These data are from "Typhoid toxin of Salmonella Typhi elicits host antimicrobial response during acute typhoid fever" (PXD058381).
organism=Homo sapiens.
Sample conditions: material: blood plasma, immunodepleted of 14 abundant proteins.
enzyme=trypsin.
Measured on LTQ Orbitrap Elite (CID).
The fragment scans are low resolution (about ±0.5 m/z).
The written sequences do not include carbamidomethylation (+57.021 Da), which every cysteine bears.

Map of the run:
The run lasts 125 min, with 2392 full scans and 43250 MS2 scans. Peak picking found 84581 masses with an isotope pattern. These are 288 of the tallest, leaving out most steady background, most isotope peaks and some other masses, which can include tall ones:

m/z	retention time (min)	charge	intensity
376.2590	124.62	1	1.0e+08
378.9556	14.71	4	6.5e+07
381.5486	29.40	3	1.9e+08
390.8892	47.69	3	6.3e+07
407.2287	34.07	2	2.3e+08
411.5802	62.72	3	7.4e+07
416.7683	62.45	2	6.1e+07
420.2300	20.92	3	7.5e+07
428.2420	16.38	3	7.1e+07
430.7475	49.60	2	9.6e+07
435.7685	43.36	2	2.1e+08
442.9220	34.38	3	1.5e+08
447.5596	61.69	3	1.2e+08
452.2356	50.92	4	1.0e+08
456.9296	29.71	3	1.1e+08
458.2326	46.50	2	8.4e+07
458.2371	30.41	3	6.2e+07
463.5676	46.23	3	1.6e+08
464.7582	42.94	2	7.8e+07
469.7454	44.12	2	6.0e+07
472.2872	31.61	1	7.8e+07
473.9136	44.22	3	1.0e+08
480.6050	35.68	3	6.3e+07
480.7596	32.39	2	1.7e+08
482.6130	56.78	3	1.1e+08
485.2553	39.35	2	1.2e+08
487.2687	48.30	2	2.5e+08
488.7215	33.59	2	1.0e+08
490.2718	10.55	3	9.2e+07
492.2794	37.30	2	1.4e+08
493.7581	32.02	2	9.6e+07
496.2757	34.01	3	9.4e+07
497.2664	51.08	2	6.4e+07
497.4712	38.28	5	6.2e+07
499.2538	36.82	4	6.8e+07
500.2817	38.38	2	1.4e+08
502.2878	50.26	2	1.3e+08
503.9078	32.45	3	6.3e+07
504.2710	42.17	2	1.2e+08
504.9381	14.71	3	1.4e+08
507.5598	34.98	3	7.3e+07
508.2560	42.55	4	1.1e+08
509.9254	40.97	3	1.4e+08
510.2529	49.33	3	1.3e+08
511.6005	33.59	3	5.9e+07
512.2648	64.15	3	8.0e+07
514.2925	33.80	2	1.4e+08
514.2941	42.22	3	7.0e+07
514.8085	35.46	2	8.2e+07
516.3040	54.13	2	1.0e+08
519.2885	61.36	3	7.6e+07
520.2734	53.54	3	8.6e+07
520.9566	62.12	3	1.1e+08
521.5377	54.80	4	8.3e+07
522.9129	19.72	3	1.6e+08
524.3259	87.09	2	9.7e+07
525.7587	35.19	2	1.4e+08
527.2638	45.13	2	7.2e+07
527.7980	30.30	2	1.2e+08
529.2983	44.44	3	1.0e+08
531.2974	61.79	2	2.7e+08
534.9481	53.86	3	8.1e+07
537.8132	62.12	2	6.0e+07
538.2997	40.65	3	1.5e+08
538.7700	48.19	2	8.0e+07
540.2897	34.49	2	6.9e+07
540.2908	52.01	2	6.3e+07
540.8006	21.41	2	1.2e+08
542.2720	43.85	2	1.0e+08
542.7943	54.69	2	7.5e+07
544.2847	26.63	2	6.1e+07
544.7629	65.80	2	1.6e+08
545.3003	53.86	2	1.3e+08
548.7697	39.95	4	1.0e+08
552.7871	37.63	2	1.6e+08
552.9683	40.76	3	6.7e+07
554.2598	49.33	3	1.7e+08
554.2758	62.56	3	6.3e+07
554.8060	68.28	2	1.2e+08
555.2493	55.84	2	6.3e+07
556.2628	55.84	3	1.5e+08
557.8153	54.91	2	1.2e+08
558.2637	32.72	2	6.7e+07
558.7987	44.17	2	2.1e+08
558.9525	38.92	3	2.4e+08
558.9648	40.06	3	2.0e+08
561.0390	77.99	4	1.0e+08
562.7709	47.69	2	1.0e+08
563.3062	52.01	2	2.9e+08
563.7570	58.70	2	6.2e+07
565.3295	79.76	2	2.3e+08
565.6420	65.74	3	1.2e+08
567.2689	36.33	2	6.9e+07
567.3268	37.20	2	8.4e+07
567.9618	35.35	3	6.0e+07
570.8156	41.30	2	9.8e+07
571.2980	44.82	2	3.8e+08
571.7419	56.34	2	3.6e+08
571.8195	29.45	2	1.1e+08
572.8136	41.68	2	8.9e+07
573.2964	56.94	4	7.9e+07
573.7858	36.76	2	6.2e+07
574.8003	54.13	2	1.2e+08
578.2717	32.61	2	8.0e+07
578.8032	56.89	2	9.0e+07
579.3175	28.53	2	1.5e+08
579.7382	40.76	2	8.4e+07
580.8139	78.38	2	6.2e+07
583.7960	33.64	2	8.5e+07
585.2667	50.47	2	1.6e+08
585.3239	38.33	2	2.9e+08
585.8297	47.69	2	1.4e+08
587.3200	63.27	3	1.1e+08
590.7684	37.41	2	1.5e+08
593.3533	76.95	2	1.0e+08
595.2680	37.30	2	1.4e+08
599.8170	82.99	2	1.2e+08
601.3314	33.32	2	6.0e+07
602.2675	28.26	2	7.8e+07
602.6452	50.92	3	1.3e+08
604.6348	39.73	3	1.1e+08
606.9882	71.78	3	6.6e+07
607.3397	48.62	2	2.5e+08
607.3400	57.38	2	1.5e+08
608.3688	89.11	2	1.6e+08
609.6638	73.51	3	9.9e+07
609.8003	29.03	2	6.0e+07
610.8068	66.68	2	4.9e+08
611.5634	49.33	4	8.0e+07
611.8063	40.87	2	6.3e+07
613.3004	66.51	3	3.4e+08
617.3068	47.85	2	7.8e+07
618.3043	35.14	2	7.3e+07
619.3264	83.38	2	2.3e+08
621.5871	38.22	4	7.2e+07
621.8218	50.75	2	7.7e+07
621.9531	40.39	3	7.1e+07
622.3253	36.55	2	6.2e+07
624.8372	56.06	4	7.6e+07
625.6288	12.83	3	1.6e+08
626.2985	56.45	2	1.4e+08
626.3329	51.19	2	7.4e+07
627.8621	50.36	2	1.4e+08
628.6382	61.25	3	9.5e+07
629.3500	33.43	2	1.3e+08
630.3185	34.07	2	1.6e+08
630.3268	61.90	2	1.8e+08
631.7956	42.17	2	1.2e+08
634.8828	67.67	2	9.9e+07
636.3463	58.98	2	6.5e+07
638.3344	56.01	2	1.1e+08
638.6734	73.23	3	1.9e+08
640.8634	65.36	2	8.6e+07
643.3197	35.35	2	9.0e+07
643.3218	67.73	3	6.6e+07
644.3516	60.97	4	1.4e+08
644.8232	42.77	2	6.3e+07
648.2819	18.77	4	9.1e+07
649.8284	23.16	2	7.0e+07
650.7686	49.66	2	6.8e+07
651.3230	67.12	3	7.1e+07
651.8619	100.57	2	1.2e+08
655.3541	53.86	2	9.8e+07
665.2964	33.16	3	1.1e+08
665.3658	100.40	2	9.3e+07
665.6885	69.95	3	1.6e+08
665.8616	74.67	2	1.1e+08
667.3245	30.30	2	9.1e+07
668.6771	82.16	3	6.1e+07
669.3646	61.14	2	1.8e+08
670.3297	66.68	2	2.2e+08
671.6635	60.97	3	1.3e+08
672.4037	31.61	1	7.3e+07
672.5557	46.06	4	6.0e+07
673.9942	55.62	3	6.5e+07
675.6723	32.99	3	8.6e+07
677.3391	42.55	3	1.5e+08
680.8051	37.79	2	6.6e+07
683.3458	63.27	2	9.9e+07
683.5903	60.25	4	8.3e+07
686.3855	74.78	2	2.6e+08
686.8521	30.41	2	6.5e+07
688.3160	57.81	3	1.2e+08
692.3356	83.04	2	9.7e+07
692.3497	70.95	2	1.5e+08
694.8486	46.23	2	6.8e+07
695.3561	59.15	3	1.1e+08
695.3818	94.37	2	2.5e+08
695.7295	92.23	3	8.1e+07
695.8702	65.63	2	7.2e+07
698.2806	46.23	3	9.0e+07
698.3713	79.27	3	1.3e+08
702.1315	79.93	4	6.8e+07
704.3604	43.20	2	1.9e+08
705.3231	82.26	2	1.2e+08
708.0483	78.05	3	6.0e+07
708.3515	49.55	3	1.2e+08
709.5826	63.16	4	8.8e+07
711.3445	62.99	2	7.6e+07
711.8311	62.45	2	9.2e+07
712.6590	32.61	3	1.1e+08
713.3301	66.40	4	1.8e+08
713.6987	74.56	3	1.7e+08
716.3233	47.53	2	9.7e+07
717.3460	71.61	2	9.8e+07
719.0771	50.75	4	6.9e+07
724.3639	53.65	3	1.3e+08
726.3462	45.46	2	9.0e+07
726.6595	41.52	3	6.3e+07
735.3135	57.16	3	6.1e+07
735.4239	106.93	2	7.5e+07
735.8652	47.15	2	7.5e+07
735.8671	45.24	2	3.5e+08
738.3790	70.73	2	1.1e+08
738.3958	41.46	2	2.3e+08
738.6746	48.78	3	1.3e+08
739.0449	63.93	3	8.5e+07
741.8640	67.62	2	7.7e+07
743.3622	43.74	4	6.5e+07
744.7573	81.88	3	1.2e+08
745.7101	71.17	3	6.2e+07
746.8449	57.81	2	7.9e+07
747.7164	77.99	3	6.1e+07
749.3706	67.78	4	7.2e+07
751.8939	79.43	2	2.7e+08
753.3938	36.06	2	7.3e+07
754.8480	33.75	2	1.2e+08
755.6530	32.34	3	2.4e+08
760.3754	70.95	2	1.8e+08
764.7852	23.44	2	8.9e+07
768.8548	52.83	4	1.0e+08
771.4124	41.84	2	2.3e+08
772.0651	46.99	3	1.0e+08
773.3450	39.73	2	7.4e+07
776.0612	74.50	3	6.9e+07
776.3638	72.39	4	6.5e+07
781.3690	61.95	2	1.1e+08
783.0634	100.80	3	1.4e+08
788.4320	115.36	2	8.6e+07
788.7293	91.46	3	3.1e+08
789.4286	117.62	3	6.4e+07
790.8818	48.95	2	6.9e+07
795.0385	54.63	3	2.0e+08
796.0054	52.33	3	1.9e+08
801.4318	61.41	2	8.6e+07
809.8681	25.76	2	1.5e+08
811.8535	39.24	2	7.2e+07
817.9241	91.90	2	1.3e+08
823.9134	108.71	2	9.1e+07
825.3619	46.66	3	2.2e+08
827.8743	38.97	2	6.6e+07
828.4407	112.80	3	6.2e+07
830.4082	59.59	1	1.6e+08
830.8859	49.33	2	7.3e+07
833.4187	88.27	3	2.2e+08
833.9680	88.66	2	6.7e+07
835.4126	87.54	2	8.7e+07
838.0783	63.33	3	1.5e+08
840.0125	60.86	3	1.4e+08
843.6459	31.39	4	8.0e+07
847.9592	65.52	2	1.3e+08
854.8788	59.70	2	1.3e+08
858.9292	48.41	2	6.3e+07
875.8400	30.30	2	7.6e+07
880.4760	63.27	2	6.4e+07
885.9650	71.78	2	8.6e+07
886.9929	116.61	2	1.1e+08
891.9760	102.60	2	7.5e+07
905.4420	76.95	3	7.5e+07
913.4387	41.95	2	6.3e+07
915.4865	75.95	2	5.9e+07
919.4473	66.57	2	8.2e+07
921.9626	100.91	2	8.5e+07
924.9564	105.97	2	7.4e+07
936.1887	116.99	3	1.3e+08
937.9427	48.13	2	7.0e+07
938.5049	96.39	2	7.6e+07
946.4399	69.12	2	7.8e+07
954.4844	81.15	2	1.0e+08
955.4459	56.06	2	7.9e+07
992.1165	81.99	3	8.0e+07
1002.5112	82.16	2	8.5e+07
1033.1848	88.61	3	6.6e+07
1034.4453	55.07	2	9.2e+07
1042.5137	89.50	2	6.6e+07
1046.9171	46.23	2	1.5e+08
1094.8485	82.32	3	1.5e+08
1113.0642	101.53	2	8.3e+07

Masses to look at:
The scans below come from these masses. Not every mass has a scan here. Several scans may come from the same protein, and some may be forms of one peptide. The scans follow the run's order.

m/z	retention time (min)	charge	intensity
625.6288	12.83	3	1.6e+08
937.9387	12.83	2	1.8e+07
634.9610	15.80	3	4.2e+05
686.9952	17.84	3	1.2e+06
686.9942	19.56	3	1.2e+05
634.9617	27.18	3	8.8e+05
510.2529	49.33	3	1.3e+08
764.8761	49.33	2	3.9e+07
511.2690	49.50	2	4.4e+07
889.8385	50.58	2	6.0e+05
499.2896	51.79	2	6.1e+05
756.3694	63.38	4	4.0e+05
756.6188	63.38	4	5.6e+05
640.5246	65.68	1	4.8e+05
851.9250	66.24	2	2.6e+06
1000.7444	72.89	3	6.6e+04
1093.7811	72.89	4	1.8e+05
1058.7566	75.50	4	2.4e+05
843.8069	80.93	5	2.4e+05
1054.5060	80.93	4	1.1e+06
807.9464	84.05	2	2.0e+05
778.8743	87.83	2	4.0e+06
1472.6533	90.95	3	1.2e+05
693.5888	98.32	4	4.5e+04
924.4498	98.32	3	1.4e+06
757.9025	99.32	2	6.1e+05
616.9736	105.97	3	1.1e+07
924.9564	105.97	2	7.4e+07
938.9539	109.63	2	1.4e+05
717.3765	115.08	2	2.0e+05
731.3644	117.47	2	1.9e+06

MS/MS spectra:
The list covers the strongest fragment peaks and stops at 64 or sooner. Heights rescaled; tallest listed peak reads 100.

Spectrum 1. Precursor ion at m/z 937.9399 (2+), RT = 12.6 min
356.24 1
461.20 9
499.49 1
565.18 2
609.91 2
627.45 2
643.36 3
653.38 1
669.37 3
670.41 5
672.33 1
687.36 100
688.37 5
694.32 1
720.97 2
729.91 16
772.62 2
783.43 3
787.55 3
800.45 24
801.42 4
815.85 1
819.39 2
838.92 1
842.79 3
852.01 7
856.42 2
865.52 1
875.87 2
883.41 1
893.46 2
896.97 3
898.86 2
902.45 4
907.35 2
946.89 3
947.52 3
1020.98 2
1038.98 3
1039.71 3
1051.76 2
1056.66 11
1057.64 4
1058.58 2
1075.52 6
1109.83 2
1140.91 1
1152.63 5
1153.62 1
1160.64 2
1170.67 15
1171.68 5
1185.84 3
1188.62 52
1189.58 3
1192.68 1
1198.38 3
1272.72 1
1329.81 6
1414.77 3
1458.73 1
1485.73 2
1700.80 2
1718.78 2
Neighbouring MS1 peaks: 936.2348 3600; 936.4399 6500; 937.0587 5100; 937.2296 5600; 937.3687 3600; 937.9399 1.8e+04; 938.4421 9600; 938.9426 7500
Annotated peaks: 461.20 is y4; 669.37 is y6-18; 670.41 is y6-17; 687.36 is y6; 688.37 is y6 isotope; 729.91 is y13^2+; 783.43 is y7-17; 787.55 is y14^2+; 800.45 is y7; 819.39 is b8; 852.01 is y15^2+; 893.46 is y16-18^2+; 902.45 is y16^2+; 947.52 is b9; 1039.71 is y9-17; 1056.66 is y9; 1075.52 is b10; 1170.67 is b11-18; 1185.84 is y10; 1188.62 is b11; 1189.58 is b11 isotope; 1329.81 is y12; 1414.77 is b13; 1485.73 is b14; 1700.80 is b16
Proposed sequence: ATEDEGSEQKIPEATNR, probability 0.99
Protein: Antithrombin-III (SERPINC1, P01008)

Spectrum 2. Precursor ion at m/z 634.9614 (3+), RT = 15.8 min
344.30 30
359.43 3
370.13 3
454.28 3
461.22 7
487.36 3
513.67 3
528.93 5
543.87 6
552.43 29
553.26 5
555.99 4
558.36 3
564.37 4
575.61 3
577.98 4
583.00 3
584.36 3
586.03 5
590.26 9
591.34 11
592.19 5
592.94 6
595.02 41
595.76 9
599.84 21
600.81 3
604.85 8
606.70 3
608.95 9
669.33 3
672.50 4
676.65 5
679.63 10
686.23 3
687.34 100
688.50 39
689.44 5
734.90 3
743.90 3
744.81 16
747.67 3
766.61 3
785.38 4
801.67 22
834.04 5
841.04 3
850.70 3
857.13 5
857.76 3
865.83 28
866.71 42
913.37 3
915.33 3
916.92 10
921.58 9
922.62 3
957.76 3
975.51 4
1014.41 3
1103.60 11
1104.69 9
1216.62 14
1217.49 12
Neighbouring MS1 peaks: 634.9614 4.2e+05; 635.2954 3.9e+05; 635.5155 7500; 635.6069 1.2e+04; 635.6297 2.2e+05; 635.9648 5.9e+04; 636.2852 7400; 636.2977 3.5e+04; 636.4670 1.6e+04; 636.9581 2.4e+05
Against scan 1, the neutral mass is about 28.00 Da heavier. The peaks in common include scan 1's y4 and y6. Shifted by that mass, divided by the ion's charge: scan 1's b11 to 1216.62, y13^2+ to 743.90, y14^2+ to 801.67, y15^2+ to 865.83.
Annotated peaks: 344.30 is y6^2+; 461.22 is y4; 552.43 is b10^2+; 590.26 is y5; 599.84 is b11-18^2+; 608.95 is b11^2+; 669.33 is y6-18; 679.63 is y12^2+; 687.34 is y6; 688.50 is y6 isotope; 743.90 is y13^2+; 801.67 is y14^2+; 865.83 is y15^2+; 1216.62 is b11; 1217.49 is b11 isotope
Proposed sequence: ATEDEGS[+27.9949]EQKIPEATNR, probability 0.85
Protein: Antithrombin-III (SERPINC1, P01008)

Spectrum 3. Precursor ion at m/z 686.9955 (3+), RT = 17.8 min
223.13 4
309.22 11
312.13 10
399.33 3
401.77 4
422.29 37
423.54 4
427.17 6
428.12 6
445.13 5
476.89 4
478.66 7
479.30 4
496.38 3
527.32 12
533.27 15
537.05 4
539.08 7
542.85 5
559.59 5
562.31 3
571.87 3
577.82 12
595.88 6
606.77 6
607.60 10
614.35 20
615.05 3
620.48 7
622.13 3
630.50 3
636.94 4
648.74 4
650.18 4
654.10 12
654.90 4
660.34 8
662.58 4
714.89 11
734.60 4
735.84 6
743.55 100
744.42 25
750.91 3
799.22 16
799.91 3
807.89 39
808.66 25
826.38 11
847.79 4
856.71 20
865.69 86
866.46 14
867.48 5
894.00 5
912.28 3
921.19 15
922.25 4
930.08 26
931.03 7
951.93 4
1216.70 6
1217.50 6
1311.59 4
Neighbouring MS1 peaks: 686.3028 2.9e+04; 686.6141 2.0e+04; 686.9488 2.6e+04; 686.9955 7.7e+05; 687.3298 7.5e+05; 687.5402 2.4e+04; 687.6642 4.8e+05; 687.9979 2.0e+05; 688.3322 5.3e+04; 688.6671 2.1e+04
Annotated peaks: 309.22 is y5^2+; 312.13 is b3-18; 422.29 is y7^2+; 542.85 is y9^2+; 606.77 is y10^2+; 654.10 is y17^3+; 714.89 is y12^2+; 743.55 is y13^2+; 807.89 is y14^2+ or b15^2+; 826.38 is y7-17; 856.71 is y15-18^2+ or b16-17^2+; 865.69 is y15^2+; 921.19 is y16-18^2+; 930.08 is y16^2+; 1216.70 is b11
Proposed sequence: [+27.9949]-ATEDEGSEQKIPEATNRR, probability 0.80; else AT[+27.9949]EDEGSEQKIPEATNRR, probability 0.05
Protein: Antithrombin-III (SERPINC1, P01008)

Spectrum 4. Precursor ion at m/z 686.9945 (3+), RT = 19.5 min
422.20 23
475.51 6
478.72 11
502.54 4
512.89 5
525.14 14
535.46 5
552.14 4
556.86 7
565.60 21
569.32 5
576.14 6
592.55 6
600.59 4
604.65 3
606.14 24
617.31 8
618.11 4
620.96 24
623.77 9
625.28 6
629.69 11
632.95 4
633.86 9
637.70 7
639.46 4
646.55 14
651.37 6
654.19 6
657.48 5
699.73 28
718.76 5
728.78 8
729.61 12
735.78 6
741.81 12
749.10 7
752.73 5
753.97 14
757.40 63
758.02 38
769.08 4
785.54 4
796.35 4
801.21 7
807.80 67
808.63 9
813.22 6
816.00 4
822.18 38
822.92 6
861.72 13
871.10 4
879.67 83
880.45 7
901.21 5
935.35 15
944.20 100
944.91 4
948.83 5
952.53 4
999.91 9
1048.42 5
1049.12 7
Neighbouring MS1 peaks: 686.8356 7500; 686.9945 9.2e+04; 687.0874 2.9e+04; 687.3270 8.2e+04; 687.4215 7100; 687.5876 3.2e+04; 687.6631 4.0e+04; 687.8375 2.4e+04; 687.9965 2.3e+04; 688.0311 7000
Against scan 2, the neutral mass is about 156.10 Da heavier. Shifted by that mass, divided by the ion's charge: that scan's y4 to 617.31 (y5 here), y6^2+ to 422.20 (y7^2+ here), y13^2+ to 822.18 (y14^2+ here), y14^2+ to 879.67 (y15^2+ here), y15^2+ to 944.20 (y16^2+ here).
Annotated peaks: 422.20 is y7^2+; 478.72 is y8^2+; 556.86 is y9^2+; 617.31 is y5; 618.11 is y5 isotope; 620.96 is y10^2+; 728.78 is y12^2+; 757.40 is y13^2+ or b14^2+; 807.80 is b15^2+; 822.18 is y14^2+; 879.67 is y15^2+; 944.20 is y16^2+
Proposed sequence: ATEDEGSEQK[+27.9949]IPEATNRR, probability 0.85
Protein: Antithrombin-III (SERPINC1, P01008)

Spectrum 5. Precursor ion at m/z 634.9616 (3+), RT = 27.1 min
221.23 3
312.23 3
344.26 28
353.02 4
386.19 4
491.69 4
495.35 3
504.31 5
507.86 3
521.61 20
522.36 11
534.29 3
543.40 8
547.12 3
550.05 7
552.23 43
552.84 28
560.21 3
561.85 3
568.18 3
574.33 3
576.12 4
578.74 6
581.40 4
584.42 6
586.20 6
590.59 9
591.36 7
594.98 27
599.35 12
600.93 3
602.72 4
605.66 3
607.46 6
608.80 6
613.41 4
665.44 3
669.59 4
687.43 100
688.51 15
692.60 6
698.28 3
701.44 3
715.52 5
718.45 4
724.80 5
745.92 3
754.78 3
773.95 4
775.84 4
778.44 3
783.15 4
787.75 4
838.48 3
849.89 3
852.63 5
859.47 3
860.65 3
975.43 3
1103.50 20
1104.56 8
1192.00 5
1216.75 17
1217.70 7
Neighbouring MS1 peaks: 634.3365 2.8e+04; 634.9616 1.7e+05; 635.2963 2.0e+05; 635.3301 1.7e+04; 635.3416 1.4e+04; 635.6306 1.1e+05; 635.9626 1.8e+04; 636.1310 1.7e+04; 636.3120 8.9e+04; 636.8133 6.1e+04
Annotated peaks: 312.23 is b3-18; 344.26 is y6^2+; 552.23 is b10^2+; 574.33 is b5; 590.59 is y5; 613.41 is b6-18; 665.44 is y12^2+; 687.43 is y6; 688.51 is y6 isotope; 718.45 is b7; 975.43 is b9; 1103.50 is b10; 1104.56 is b10 isotope; 1216.75 is b11; 1217.70 is b11 isotope
Proposed sequence: [+27.9949]-ATEDEGSEQKIPEATNR, probability 0.35
Protein: Antithrombin-III (SERPINC1, P01008), if the peptide is right

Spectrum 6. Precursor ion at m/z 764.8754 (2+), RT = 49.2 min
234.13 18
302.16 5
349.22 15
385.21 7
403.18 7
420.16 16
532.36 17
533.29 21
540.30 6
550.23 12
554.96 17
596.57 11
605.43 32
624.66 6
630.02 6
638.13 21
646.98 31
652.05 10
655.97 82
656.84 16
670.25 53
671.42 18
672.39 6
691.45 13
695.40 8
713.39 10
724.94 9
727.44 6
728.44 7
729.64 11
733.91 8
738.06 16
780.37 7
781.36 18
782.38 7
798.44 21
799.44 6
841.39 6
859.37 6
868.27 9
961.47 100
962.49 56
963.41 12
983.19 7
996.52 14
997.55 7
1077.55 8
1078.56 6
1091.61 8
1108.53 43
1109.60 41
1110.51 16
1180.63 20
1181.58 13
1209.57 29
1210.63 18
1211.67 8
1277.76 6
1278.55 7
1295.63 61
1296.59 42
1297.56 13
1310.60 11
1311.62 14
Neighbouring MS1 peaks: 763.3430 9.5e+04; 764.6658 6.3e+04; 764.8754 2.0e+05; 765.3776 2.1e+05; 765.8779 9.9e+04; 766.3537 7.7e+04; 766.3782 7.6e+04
Annotated peaks: 234.13 is y2; 302.16 is b3-18; 349.22 is y3; 420.16 is y4; 533.29 is y5; 540.30 is a5; 550.23 is b5-18; 554.96 is y9^2+; 605.43 is y10^2+; 646.98 is y11-18^2+; 655.97 is y11^2+; 670.25 is y6; 671.42 is y6 isotope; 691.45 is y12^2+; 713.39 is b6-18; 780.37 is y7-18; 781.36 is y7-17; 782.38 is y7-17 isotope; 798.44 is y7; 799.44 is y7 isotope; 841.39 is b7-18; 859.37 is b7; 961.47 is y8; 962.49 is y8 isotope; 996.52 is b8; 997.55 is b8 isotope; 1091.61 is b9-18 or y9-17; 1108.53 is y9; 1180.63 is b10; 1181.58 is b10 isotope; 1209.57 is y10; 1210.63 is y10 isotope; 1278.55 is b11-17; 1295.63 is b11; 1296.59 is b11 isotope; 1310.60 is y11
Proposed sequence: FATTFYQHLADSK, probability 0.99
Protein: Antithrombin-III (SERPINC1, P01008)

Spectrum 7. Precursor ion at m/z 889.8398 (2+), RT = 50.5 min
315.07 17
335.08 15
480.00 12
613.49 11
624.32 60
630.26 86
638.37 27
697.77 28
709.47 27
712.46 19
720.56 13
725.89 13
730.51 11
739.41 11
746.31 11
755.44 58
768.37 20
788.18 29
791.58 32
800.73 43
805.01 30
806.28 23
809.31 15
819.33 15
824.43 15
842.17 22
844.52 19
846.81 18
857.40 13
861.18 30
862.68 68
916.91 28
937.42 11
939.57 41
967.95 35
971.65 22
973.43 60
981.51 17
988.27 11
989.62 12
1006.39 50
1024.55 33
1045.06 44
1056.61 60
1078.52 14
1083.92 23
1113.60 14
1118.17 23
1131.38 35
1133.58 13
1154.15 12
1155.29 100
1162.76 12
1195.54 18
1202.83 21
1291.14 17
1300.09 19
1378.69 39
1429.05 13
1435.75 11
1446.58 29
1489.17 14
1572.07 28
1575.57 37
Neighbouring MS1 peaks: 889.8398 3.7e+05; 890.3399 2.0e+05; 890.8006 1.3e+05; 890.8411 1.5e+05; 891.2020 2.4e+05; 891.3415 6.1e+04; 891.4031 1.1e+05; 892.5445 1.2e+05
Annotated peaks: 624.32 is y5; 630.26 is b6-18; 755.44 is y6; 788.18 is b8-18; 806.28 is b8; 973.43 is y8; 1006.39 is b10-18; 1024.55 is b10; 1131.38 is y10; 1155.29 is b11; 1378.69 is y12; 1446.58 is b13; 1575.57 is b14
Proposed sequence: [+27.9949]-ADGESCSASMMYQEGK, probability 0.80
Protein: Antithrombin-III (SERPINC1, P01008), if the peptide is right

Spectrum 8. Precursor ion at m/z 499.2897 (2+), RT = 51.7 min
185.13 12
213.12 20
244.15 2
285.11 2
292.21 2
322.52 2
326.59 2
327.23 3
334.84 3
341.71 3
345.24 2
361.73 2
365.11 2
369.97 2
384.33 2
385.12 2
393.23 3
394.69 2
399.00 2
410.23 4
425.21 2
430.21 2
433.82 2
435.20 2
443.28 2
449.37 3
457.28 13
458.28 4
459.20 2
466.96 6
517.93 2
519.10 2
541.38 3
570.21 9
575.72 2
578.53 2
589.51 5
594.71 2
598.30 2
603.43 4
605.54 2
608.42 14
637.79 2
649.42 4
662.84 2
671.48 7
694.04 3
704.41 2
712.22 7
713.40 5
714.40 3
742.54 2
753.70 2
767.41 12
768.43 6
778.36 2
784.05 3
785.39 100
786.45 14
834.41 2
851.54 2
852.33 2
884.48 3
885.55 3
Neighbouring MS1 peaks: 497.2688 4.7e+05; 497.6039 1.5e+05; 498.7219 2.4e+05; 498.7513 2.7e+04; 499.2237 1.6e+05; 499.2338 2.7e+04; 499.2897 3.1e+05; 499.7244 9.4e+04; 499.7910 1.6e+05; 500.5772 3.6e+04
Annotated peaks: 185.13 is a2; 213.12 is b2; 327.23 is b3; 393.23 is y6^2+; 410.23 is b4-18; 457.28 is y3; 458.28 is y3 isotope; 541.38 is b5; 570.21 is y4; 671.48 is y5; 767.41 is y6-18; 785.39 is y6; 786.45 is y6 isotope; 884.48 is y7
Proposed sequence: LVNTIYFK, probability 0.99
Protein: Antithrombin-III (SERPINC1, P01008)

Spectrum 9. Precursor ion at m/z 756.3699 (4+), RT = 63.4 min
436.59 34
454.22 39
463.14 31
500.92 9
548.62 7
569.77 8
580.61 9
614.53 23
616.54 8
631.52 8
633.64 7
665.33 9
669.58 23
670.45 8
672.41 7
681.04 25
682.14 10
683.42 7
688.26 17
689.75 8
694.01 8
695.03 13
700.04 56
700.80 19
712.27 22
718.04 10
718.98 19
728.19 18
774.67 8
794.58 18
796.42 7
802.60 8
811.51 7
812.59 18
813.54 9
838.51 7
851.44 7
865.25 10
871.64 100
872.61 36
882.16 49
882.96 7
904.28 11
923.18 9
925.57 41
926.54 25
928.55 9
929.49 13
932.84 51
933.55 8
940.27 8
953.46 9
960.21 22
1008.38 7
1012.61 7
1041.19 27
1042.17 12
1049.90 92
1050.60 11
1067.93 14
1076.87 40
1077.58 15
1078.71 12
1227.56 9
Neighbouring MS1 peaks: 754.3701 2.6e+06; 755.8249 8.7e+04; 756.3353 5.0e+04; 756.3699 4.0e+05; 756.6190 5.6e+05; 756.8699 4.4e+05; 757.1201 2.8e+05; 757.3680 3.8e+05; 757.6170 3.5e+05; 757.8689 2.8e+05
Annotated peaks: 436.59 is y8^2+; 580.61 is y10^2+; 633.64 is b11^2+; 683.42 is a6; 774.67 is y7; 794.58 is b7-18; 812.59 is b7; 813.54 is b7 isotope; 871.64 is y8; 872.61 is y8 isotope; 882.16 is b15^2+; 925.57 is b8; 926.54 is b8 isotope; 932.84 is b16^2+; 1012.61 is b17^2+; 1049.90 is y18^2+; 1076.87 is b18^2+
Proposed sequence: RPGDVWTLPDQCHTVTCQPDGQTLLK, probability 0.90
Protein: von Willebrand factor (VWF, P04275)

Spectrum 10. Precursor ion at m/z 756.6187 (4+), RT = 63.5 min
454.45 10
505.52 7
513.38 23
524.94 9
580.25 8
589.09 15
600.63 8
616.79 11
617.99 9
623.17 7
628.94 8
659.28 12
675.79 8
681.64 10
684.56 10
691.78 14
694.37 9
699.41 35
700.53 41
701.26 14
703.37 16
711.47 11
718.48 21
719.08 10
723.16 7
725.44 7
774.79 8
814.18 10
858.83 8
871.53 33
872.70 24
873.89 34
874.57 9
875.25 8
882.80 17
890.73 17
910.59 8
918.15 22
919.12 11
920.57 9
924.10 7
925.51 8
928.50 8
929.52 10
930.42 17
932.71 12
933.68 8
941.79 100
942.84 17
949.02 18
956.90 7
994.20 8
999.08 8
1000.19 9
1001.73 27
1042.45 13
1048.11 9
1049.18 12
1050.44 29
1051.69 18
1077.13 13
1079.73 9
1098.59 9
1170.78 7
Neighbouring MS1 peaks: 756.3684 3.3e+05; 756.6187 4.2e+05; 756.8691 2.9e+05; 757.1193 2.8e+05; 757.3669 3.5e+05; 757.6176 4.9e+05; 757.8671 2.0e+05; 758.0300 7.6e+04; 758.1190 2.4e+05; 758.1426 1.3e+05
Annotated peaks: 580.25 is y10^2+; 659.28 is y6; 711.47 is b6; 871.53 is y8; 925.51 is b8; 932.71 is b16^2+
Proposed sequence: RPGDVWTLPDQCHTVTCQPDGQTLLK as its M+1 isotope, probability 0.65
Protein: von Willebrand factor (VWF, P04275), if the peptide is right

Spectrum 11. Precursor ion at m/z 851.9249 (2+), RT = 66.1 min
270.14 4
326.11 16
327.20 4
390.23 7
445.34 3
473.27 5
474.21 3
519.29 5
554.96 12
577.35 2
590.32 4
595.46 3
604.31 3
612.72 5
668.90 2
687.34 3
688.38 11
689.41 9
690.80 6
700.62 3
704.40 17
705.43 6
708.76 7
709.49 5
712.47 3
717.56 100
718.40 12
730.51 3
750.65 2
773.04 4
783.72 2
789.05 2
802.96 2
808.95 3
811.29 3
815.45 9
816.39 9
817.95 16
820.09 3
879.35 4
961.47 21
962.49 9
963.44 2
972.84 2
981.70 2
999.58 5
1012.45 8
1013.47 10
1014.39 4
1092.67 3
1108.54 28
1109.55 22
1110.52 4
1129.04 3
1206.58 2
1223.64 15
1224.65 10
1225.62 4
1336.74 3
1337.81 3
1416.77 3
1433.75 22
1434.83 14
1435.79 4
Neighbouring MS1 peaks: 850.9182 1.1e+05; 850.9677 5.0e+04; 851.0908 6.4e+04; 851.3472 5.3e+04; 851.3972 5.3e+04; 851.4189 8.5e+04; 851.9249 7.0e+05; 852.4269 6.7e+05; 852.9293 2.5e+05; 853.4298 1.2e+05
Annotated peaks: 270.14 is b2; 390.23 is y3; 519.29 is y4; 554.96 is y9^2+; 577.35 is b5-18; 590.32 is y5; 595.46 is b5; 668.90 is y11^2+; 687.34 is y6-17; 704.40 is y6; 705.43 is y6 isotope; 717.56 is y12^2+; 815.45 is y7-18; 961.47 is y8; 962.49 is y8 isotope; 999.58 is b8; 1108.54 is y9; 1109.55 is y9 isotope; 1206.58 is y10-17; 1223.64 is y10; 1224.65 is y10 isotope; 1336.74 is y11; 1337.81 is y11 isotope; 1416.77 is y12-17; 1433.75 is y12; 1434.83 is y12 isotope
Proposed sequence: [+27.9949]-LQPLDFKENAEQSR, probability 0.80
Protein: Antithrombin-III (SERPINC1, P01008), if the peptide is right

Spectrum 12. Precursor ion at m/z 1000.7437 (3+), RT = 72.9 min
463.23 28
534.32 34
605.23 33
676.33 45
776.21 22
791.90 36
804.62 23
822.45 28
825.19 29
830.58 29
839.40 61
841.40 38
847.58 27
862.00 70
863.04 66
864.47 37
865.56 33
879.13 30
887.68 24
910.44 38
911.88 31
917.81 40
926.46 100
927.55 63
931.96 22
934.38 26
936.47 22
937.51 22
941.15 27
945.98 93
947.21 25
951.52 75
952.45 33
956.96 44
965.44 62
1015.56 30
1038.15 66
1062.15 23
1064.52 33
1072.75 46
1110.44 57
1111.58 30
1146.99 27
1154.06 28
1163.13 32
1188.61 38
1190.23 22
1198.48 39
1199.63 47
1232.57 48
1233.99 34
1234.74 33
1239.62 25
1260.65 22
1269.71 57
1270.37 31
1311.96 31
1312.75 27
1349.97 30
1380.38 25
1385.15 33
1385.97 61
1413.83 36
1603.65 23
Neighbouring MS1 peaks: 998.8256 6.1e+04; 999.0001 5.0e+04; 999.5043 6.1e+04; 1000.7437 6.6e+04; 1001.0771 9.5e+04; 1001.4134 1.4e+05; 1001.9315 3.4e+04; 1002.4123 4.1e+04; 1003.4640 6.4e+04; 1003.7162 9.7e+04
Annotated peaks: 463.23 is y4; 534.32 is y5; 605.23 is y6; 676.33 is y7; 822.45 is y8-17; 839.40 is y8; 910.44 is b15^2+; 926.46 is y9; 927.55 is y9 isotope; 945.98 is b16^2+; 1038.15 is b18^2+; 1110.44 is y11; 1111.58 is y11 isotope; 1154.06 is b20-18^2+; 1163.13 is b20^2+; 1188.61 is y22^2+; 1198.48 is b21^2+; 1233.99 is b22^2+; 1260.65 is b23-18^2+; 1269.71 is b23^2+; 1311.96 is y24^2+; 1349.97 is b24^2+; 1385.15 is b25^2+; 1413.83 is b26^2+
Proposed sequence: YDVCSCSDGRECLCGALASYAAACAGR, probability 0.99
Protein: von Willebrand factor (VWF, P04275)

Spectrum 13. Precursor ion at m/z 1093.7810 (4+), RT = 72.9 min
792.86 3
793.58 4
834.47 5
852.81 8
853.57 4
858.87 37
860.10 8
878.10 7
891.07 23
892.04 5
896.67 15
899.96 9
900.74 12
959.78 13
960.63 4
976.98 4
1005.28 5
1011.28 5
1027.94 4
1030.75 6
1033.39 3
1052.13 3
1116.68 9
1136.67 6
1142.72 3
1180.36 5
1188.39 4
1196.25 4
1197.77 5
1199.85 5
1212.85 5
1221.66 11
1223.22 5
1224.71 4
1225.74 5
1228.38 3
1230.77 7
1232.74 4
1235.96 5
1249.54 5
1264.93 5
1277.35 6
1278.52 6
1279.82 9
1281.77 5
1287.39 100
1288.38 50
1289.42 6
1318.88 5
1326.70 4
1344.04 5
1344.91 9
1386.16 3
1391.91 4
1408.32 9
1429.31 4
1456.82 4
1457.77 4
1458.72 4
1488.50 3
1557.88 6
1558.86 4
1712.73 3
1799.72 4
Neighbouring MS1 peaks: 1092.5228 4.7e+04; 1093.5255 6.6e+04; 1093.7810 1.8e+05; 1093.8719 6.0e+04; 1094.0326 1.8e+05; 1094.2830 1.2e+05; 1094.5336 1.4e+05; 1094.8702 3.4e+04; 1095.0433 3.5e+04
Annotated peaks: 852.81 is y23-18^3+ or y23-17^3+; 858.87 is y23^3+; 891.07 is b17-18^2+; 899.96 is b17^2+; 959.78 is y16^2+; 1279.82 is b36^3+; 1287.39 is y23^2+; 1557.88 is b15; 1558.86 is b15 isotope
Proposed sequence: TPFVTHPGYDTGNGIQLPGTSGQQPSVGQQMIFEEHGFRR as its M+1 isotope, probability 0.35; else TPFVTHPGYDTGN[+0.9840]GIQLPGTSGQQPSVGQQMIFEEHGFRR, probability 0.15; else TPFVTHPGYDTGNGIQLPGTSGQQPSVGQQ[+0.9840]MIFEEHGFRR, probability 0.10; else TPFVTHPGYDTGNGIQLPGTSGQQPSVGQ[+0.9840]QMIFEEHGFRR, probability 0.10
Protein: Fibronectin (FN1, P02751), if the peptide is right

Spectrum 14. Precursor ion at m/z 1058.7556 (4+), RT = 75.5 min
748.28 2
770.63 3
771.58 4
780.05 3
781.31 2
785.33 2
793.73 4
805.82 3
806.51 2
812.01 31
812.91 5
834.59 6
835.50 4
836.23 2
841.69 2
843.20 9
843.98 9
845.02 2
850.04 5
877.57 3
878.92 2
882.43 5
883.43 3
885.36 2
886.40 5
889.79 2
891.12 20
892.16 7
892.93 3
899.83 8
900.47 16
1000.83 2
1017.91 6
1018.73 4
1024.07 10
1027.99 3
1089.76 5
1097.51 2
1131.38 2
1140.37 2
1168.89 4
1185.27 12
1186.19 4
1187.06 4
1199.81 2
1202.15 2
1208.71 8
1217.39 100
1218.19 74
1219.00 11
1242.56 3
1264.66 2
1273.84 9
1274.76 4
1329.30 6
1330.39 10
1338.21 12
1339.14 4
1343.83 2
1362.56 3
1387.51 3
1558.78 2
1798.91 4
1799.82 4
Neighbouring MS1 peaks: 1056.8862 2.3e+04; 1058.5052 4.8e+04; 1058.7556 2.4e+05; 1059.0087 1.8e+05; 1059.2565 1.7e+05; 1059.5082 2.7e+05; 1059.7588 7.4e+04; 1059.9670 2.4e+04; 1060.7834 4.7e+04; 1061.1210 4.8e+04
Annotated peaks: 812.01 is y22^3+; 843.20 is b16^2+; 891.12 is b17-18^2+; 1089.76 is y19^2+; 1097.51 is b10-18; 1217.39 is y22^2+; 1273.84 is y23^2+; 1387.51 is b13; 1558.78 is y29^2+; 1798.91 is b17; 1799.82 is b17 isotope
Proposed sequence: TPFVTHPGYDTGNGIQLPGTSGQQPSVGQQM[+15.9949]IFEEHGFR as its M+1 isotope, probability 0.50; else TPFVTHPGYDTGN[+0.9840]GIQLPGTSGQQPSVGQQM[+15.9949]IFEEHGFR, probability 0.15; else TPFVTHPGYDTGNGIQLPGTSGQQPSVGQQ[+0.9840]M[+15.9949]IFEEHGFR, probability 0.10; else TPFVTHPGYDTGNGIQLPGTSGQQPSVGQ[+0.9840]QM[+15.9949]IFEEHGFR, probability 0.05
Protein: Fibronectin (FN1, P02751), if the peptide is right

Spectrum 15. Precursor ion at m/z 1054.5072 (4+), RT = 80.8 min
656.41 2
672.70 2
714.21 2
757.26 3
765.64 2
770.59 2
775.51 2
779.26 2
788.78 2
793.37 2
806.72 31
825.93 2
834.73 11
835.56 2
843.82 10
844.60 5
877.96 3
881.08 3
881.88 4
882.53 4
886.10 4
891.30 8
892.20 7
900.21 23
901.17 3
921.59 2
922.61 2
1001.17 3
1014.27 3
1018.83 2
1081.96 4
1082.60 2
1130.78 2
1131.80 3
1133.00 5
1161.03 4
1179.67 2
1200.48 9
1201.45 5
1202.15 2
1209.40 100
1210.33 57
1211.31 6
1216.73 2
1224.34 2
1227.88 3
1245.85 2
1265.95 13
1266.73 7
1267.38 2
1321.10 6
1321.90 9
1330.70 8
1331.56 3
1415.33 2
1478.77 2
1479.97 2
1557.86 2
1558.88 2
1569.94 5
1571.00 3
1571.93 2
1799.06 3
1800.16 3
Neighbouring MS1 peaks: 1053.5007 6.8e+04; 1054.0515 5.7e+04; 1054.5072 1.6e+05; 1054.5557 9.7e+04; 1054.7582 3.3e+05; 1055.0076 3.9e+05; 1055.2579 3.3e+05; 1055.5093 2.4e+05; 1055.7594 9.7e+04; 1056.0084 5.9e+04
Annotated peaks: 757.26 is y6-17; 806.72 is y22^3+; 834.73 is b16-18^2+; 843.82 is b16^2+; 900.21 is b17^2+; 921.59 is y7; 1200.48 is y22-18^2+ or y22-17^2+; 1209.40 is y22^2+; 1216.73 is b11; 1227.88 is b24^2+; 1265.95 is y23^2+; 1799.06 is b17; 1800.16 is b17 isotope
Proposed sequence: TPFVTHPGYDTGNGIQLPGTSGQQPSVGQQMIFEEHGFR, probability 0.90
Protein: Fibronectin (FN1, P02751)

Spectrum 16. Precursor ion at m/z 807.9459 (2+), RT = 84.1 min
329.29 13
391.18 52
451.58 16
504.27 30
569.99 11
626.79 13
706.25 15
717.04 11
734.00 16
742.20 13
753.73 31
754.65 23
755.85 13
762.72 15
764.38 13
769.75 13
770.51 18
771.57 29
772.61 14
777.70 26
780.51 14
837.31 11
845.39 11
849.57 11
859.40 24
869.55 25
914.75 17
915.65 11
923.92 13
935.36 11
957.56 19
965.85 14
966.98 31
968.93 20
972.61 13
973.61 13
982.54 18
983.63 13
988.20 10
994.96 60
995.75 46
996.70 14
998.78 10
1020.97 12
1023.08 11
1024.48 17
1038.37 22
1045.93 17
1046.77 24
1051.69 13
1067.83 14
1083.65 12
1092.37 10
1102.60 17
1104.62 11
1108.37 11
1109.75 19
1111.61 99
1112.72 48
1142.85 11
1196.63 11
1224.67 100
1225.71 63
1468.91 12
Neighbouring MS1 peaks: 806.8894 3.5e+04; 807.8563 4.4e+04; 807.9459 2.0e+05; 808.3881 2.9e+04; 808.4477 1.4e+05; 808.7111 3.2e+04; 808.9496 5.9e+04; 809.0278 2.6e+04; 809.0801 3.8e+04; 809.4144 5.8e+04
Annotated peaks: 391.18 is y3; 504.27 is y4; 770.51 is b7; 845.39 is y7; 869.55 is b8; 973.61 is y8; 982.54 is b9; 983.63 is b9 isotope; 1102.60 is y9; 1111.61 is b10; 1112.72 is b10 isotope; 1196.63 is a11; 1224.67 is b11; 1225.71 is b11 isotope; 1468.91 is b13
Proposed sequence: RVAEGT[+27.9949]QVLELPFK, probability 0.55; else [+27.9949]-RVAEGTQVLELPFK, probability 0.10
Protein: Antithrombin-III (SERPINC1, P01008), if the peptide is right

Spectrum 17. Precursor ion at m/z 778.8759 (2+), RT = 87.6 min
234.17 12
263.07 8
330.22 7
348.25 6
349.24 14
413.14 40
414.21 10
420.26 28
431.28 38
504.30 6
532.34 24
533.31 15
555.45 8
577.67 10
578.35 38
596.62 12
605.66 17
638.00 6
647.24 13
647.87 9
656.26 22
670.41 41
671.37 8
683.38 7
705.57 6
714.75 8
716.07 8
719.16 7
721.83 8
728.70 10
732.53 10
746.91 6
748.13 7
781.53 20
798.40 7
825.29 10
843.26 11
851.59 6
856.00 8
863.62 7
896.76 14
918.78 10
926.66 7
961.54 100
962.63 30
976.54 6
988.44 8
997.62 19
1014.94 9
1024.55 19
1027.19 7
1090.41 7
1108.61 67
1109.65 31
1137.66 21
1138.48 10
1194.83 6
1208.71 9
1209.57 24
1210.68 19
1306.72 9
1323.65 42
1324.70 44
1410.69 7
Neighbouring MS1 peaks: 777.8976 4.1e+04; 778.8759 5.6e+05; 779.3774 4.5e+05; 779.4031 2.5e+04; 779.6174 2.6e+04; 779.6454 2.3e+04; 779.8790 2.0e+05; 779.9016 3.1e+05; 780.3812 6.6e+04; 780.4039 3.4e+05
Compared with scan 6, this peptide measures about 28.00 Da heavier. The peaks in common include scan 6's y4, y5, y6, y7, y8, y9, y10 and y10^2+. Moved by the same mass: that scan's b8 to 1024.55, b10 to 1208.71, b11 to 1323.65.
Annotated peaks: 234.17 is y2; 330.22 is b3-18; 348.25 is b3; 349.24 is y3; 420.26 is y4; 431.28 is b4-18; 533.31 is y5; 578.35 is b5-18; 605.66 is y10^2+; 670.41 is y6; 671.37 is y6 isotope; 781.53 is y7-17; 798.40 is y7; 961.54 is y8; 962.63 is y8 isotope; 1024.55 is b8; 1108.61 is y9; 1109.65 is y9 isotope; 1137.66 is b9; 1138.48 is b9 isotope; 1208.71 is b10; 1209.57 is y10; 1210.68 is y10 isotope; 1306.72 is b11-17; 1323.65 is b11; 1410.69 is b12
Proposed sequence: [+27.9949]-FATTFYQHLADSK, probability 0.80
Protein: Antithrombin-III (SERPINC1, P01008), if the peptide is right

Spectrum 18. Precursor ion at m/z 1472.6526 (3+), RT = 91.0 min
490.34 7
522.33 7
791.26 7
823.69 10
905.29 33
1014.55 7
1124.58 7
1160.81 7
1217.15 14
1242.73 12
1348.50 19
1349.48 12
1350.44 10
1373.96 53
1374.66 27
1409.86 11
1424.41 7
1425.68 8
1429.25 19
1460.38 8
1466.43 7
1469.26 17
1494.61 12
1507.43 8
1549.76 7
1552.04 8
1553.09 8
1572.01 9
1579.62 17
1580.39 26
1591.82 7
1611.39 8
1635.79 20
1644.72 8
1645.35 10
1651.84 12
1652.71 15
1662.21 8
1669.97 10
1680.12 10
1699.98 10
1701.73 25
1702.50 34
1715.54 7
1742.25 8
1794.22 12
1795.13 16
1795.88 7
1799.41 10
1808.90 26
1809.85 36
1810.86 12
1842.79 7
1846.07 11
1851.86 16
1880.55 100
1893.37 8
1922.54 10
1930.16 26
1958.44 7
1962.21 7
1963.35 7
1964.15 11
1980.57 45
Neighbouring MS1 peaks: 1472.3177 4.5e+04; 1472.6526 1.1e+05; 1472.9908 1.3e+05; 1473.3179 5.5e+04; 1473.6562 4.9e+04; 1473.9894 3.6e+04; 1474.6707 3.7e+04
Annotated peaks: 490.34 is y3; 791.26 is y6; 905.29 is y15^2+; 1014.55 is b10; 1124.58 is y9; 1217.15 is y20^2+; 1348.50 is y11; 1349.48 is y11 isotope; 1373.96 is y23^2+; 1425.68 is b26-18^2+; 1494.61 is y25^2+; 1579.62 is y27^2+; 1652.71 is b16-18; 1701.73 is y29^2+; 1742.25 is y30-18^2+; 1795.13 is y31^2+; 1808.90 is y15; 1809.85 is y15 isotope; 1842.79 is y32-18^2+; 1851.86 is y32^2+ or b18-17; 1880.55 is y33^2+; 1930.16 is y34^2+; 1964.15 is b36^2+; 1980.57 is y35^2+
Proposed sequence: EEVVTVGNSVN[+0.9840]EGLNQPTDDSCFDPYTVSHYAVGDEWER, probability 0.15; else EEVVTVGNSVNEGLN[+0.9840]QPTDDSCFDPYTVSHYAVGDEWER, probability 0.10; else EEVVTVGNSVNEGLNQ[+0.9840]PTDDSCFDPYTVSHYAVGDEWER, probability 0.05
Protein: Fibronectin (FN1, P02751), if the peptide is right

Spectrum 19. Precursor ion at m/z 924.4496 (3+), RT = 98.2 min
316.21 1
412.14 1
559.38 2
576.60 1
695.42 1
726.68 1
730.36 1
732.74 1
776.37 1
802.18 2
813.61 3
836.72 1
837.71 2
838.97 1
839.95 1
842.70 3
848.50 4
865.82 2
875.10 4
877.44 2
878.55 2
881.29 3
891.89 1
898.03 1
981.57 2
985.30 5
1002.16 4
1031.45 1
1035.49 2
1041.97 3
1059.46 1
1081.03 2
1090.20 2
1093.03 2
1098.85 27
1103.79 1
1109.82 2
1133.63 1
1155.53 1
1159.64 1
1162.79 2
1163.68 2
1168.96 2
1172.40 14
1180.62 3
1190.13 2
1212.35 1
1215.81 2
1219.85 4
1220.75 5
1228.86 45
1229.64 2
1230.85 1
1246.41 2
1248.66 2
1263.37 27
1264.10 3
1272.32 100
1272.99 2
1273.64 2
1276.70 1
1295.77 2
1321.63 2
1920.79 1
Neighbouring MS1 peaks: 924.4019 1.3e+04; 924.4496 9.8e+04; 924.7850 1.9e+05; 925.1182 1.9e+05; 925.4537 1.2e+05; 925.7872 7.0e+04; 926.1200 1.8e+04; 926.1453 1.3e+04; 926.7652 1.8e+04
Annotated peaks: 848.50 is b22^3+; 985.30 is b17^2+; 1041.97 is b18^2+; 1098.85 is b19^2+; 1172.40 is b20^2+; 1180.62 is b10; 1219.85 is b21-18^2+; 1228.86 is b21^2+; 1263.37 is b22-18^2+; 1272.32 is b22^2+; 1295.77 is b11
Proposed sequence: FATTFYQHLADSKNDNDNIFLSPL, probability 0.90
Protein: Antithrombin-III (SERPINC1, P01008)

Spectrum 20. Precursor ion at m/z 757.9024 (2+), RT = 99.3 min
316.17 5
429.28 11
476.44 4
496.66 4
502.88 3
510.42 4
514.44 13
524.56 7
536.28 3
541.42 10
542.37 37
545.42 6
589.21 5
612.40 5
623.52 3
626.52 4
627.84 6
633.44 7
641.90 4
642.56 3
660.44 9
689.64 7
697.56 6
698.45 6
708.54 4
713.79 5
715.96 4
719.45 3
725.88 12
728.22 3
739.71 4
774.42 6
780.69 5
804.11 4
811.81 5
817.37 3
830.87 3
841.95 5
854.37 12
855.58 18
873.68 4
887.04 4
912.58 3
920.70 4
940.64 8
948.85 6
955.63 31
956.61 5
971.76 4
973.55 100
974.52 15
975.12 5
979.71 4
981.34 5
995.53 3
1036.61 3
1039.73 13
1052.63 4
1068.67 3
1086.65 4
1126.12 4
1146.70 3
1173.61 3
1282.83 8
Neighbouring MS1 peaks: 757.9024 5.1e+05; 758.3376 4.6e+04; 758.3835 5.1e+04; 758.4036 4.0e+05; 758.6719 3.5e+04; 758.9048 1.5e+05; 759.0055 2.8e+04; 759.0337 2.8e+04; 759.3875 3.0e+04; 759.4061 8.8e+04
Annotated peaks: 429.28 is b4; 476.44 is y4; 514.44 is a5; 542.37 is b5; 660.44 is y6; 708.54 is b7-18; 855.58 is b8; 973.55 is y9; 974.52 is y9 isotope; 1039.73 is b10; 1068.67 is y10-18; 1086.65 is y10; 1282.83 is b12
Proposed sequence: ITDVIPSEAINELT, probability 0.90
Protein: Antithrombin-III (SERPINC1, P01008)

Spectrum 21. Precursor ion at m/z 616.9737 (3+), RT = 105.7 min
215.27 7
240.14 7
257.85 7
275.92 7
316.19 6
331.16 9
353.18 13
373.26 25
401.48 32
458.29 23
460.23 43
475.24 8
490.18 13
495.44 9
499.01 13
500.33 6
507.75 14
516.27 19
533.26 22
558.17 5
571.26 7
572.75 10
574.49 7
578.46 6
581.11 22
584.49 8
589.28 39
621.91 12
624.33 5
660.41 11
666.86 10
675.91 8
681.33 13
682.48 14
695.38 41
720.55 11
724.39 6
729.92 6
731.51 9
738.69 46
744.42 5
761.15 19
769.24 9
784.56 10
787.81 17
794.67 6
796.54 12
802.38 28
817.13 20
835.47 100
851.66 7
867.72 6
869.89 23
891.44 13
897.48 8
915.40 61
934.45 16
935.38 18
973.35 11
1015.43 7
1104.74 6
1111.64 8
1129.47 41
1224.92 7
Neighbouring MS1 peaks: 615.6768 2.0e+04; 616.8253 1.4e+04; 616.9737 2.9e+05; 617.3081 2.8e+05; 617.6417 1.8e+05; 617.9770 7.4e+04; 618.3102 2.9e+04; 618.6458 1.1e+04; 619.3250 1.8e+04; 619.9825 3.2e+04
Annotated peaks: 240.14 is b2-18; 353.18 is b3-18; 373.26 is y3; 458.29 is b8^2+; 460.23 is y4; 507.75 is b9^2+; 589.28 is y5-18; 621.91 is b11^2+; 666.86 is y12-18^2+; 675.91 is y12^2+; 695.38 is b12^2+; 729.92 is b13-18^2+; 738.69 is b13^2+; 796.54 is y14^2+; 802.38 is b7; 835.47 is y7; 915.40 is b8; 934.45 is y8; 1129.47 is b10
Proposed sequence: EQLQDMGLVDLFSPEK, probability 0.99
Protein: Antithrombin-III (SERPINC1, P01008)

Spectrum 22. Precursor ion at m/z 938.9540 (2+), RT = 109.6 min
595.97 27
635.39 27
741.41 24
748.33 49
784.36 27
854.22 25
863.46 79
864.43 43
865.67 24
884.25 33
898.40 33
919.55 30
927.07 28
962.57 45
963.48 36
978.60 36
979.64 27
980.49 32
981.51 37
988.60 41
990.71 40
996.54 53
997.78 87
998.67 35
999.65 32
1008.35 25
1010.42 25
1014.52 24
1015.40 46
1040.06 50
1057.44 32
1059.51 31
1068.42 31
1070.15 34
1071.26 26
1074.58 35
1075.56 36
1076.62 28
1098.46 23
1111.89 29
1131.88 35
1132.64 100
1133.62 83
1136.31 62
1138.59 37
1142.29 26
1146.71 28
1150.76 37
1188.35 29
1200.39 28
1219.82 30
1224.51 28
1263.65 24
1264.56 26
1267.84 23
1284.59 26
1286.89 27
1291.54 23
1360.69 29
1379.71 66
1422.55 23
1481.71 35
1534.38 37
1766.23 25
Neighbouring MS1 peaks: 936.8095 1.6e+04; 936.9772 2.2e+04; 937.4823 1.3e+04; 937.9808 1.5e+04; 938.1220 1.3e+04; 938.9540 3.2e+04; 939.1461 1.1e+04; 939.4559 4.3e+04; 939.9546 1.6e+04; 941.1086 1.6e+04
Annotated peaks: 635.39 is y5; 748.33 is y6; 784.36 is b7-18; 863.46 is y7; 864.43 is y7 isotope; 962.57 is y8; 996.54 is b9-18; 1014.52 is b9; 1075.56 is y9; 1076.62 is y9 isotope; 1132.64 is y10; 1133.62 is y10 isotope; 1263.65 is y11; 1360.69 is y12-18
Proposed sequence: EQLQDMGLVDLFS[+27.9949]PEK, probability 0.35
Protein: Antithrombin-III (SERPINC1, P01008), if the peptide is right

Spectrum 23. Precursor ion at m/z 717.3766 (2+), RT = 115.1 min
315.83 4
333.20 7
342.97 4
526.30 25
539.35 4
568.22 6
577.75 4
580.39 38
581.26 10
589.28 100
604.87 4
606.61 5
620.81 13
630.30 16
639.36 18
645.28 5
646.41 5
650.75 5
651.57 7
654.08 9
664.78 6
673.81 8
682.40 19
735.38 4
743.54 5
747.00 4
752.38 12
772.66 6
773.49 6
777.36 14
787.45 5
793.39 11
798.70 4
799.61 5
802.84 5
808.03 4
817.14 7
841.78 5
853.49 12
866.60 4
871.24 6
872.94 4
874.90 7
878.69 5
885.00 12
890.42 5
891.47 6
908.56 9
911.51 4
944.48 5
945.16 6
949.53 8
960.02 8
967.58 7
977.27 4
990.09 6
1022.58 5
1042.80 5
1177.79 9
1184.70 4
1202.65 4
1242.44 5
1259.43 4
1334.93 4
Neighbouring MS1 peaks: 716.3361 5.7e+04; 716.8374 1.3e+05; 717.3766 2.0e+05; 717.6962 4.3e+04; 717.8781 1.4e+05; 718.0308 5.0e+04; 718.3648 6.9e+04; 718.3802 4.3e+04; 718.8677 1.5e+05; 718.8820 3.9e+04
Annotated peaks: 526.30 is y4; 580.39 is y10-18^2+; 589.28 is y10^2+; 639.36 is y5; 682.40 is b6; 735.38 is y6-17; 752.38 is y6; 777.36 is b7-18; 853.49 is y7; 891.47 is b8-17; 908.56 is b8; 949.53 is y8-18; 967.58 is y8; 1177.79 is y10; 1184.70 is b10-18; 1202.65 is b10
Proposed sequence: [+27.9949]-EVPLNTIIFM[+15.9949]GR, probability 0.85
Protein: Antithrombin-III (SERPINC1, P01008)

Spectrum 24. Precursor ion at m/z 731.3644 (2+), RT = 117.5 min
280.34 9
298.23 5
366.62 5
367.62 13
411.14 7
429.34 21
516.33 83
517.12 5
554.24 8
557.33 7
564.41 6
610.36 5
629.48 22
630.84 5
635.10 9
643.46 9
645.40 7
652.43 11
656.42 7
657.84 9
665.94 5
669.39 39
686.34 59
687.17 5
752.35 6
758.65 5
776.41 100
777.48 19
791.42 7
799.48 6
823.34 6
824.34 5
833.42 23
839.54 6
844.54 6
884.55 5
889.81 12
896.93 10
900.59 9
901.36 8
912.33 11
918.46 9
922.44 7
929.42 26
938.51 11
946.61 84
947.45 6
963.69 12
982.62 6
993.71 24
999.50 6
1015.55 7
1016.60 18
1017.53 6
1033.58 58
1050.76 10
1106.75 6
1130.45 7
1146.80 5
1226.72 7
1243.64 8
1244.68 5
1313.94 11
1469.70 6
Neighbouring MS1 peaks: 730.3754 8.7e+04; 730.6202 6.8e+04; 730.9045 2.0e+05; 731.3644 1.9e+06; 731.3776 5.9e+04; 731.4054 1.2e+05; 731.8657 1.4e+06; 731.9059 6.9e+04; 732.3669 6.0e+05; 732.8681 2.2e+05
Annotated peaks: 429.34 is y4; 516.33 is y5; 629.48 is y6; 669.39 is b6-17; 686.34 is b6; 687.17 is b6 isotope; 758.65 is y7-18; 776.41 is y7; 777.48 is y7 isotope; 833.42 is b7; 918.46 is a8; 929.42 is b8-17; 946.61 is b8; 947.45 is b8 isotope; 1015.55 is b9-18; 1016.60 is b9-17; 1017.53 is b9-17 isotope; 1033.58 is b9; 1130.45 is b10; 1226.72 is b11-17; 1243.64 is b11; 1244.68 is b11 isotope
Proposed sequence: NDNDNIFLSPLSI, probability 0.99
Protein: Antithrombin-III (SERPINC1, P01008)

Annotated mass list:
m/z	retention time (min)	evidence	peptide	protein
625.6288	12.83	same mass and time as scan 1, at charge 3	ATEDEGSEQKIPEATNR	SERPINC1
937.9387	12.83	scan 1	ATEDEGSEQKIPEATNR	SERPINC1
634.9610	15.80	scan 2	ATEDEGS[+27.9949]EQKIPEATNR	SERPINC1
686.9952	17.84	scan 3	[+27.9949]-ATEDEGSEQKIPEATNRR (site uncertain)	SERPINC1
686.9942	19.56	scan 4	ATEDEGSEQK[+27.9949]IPEATNRR	SERPINC1
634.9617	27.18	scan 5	[+27.9949]-ATEDEGSEQKIPEATNR (only a guess)	SERPINC1, if the peptide is right
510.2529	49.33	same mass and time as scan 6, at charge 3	FATTFYQHLADSK	SERPINC1
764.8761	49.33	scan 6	FATTFYQHLADSK	SERPINC1
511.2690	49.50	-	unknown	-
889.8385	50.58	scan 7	[+27.9949]-ADGESCSASMMYQEGK (uncertain)	SERPINC1, if the peptide is right
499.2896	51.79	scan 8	LVNTIYFK	SERPINC1
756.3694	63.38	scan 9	RPGDVWTLPDQCHTVTCQPDGQTLLK	VWF
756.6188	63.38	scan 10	RPGDVWTLPDQCHTVTCQPDGQTLLK as its M+1 isotope (uncertain)	VWF, if the peptide is right
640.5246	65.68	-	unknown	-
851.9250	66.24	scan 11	[+27.9949]-LQPLDFKENAEQSR (uncertain)	SERPINC1, if the peptide is right
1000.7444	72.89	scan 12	YDVCSCSDGRECLCGALASYAAACAGR	VWF
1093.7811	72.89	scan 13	TPFVTHPGYDTGNGIQLPGTSGQQPSVGQQMIFEEHGFRR as its M+1 isotope (only a guess)	FN1, if the peptide is right
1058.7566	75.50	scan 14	TPFVTHPGYDTGNGIQLPGTSGQQPSVGQQM[+15.9949]IFEEHGFR as its M+1 isotope (uncertain)	FN1, if the peptide is right
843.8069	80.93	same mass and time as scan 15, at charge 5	TPFVTHPGYDTGNGIQLPGTSGQQPSVGQQMIFEEHGFR	FN1
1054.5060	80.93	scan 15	TPFVTHPGYDTGNGIQLPGTSGQQPSVGQQMIFEEHGFR	FN1
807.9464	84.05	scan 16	RVAEGT[+27.9949]QVLELPFK (uncertain)	SERPINC1, if the peptide is right
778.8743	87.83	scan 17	[+27.9949]-FATTFYQHLADSK (uncertain)	SERPINC1, if the peptide is right
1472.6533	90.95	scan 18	EEVVTVGNSVN[+0.9840]EGLNQPTDDSCFDPYTVSHYAVGDEWER (only a guess)	FN1, if the peptide is right
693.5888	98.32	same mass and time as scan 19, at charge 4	FATTFYQHLADSKNDNDNIFLSPL	SERPINC1
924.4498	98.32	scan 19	FATTFYQHLADSKNDNDNIFLSPL	SERPINC1
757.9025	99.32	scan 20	ITDVIPSEAINELT	SERPINC1
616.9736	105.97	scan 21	EQLQDMGLVDLFSPEK	SERPINC1
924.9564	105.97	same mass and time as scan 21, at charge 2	EQLQDMGLVDLFSPEK	SERPINC1
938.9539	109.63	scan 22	EQLQDMGLVDLFS[+27.9949]PEK (only a guess)	SERPINC1, if the peptide is right
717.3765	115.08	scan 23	[+27.9949]-EVPLNTIIFM[+15.9949]GR	SERPINC1
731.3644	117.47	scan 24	NDNDNIFLSPLSI	SERPINC1

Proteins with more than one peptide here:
- Scans 1, 2, 3, 4, 6, 8, 19, 20, 21, 23 and 24: 9 peptides of Antithrombin-III (SERPINC1, P01008). These scans cover residues 62-79, 90-115, 230-243, 247-254, 365-380 and 446-457 of its 464 residues. Scans 5, 7, 11, 16, 17 and 22 may belong here too.
- Scans 9 and 12: 2 peptides of von Willebrand factor (VWF, P04275). These scans cover residues 610-636 and 1888-1913 of its 2813 residues. Scan 10 may belong here too.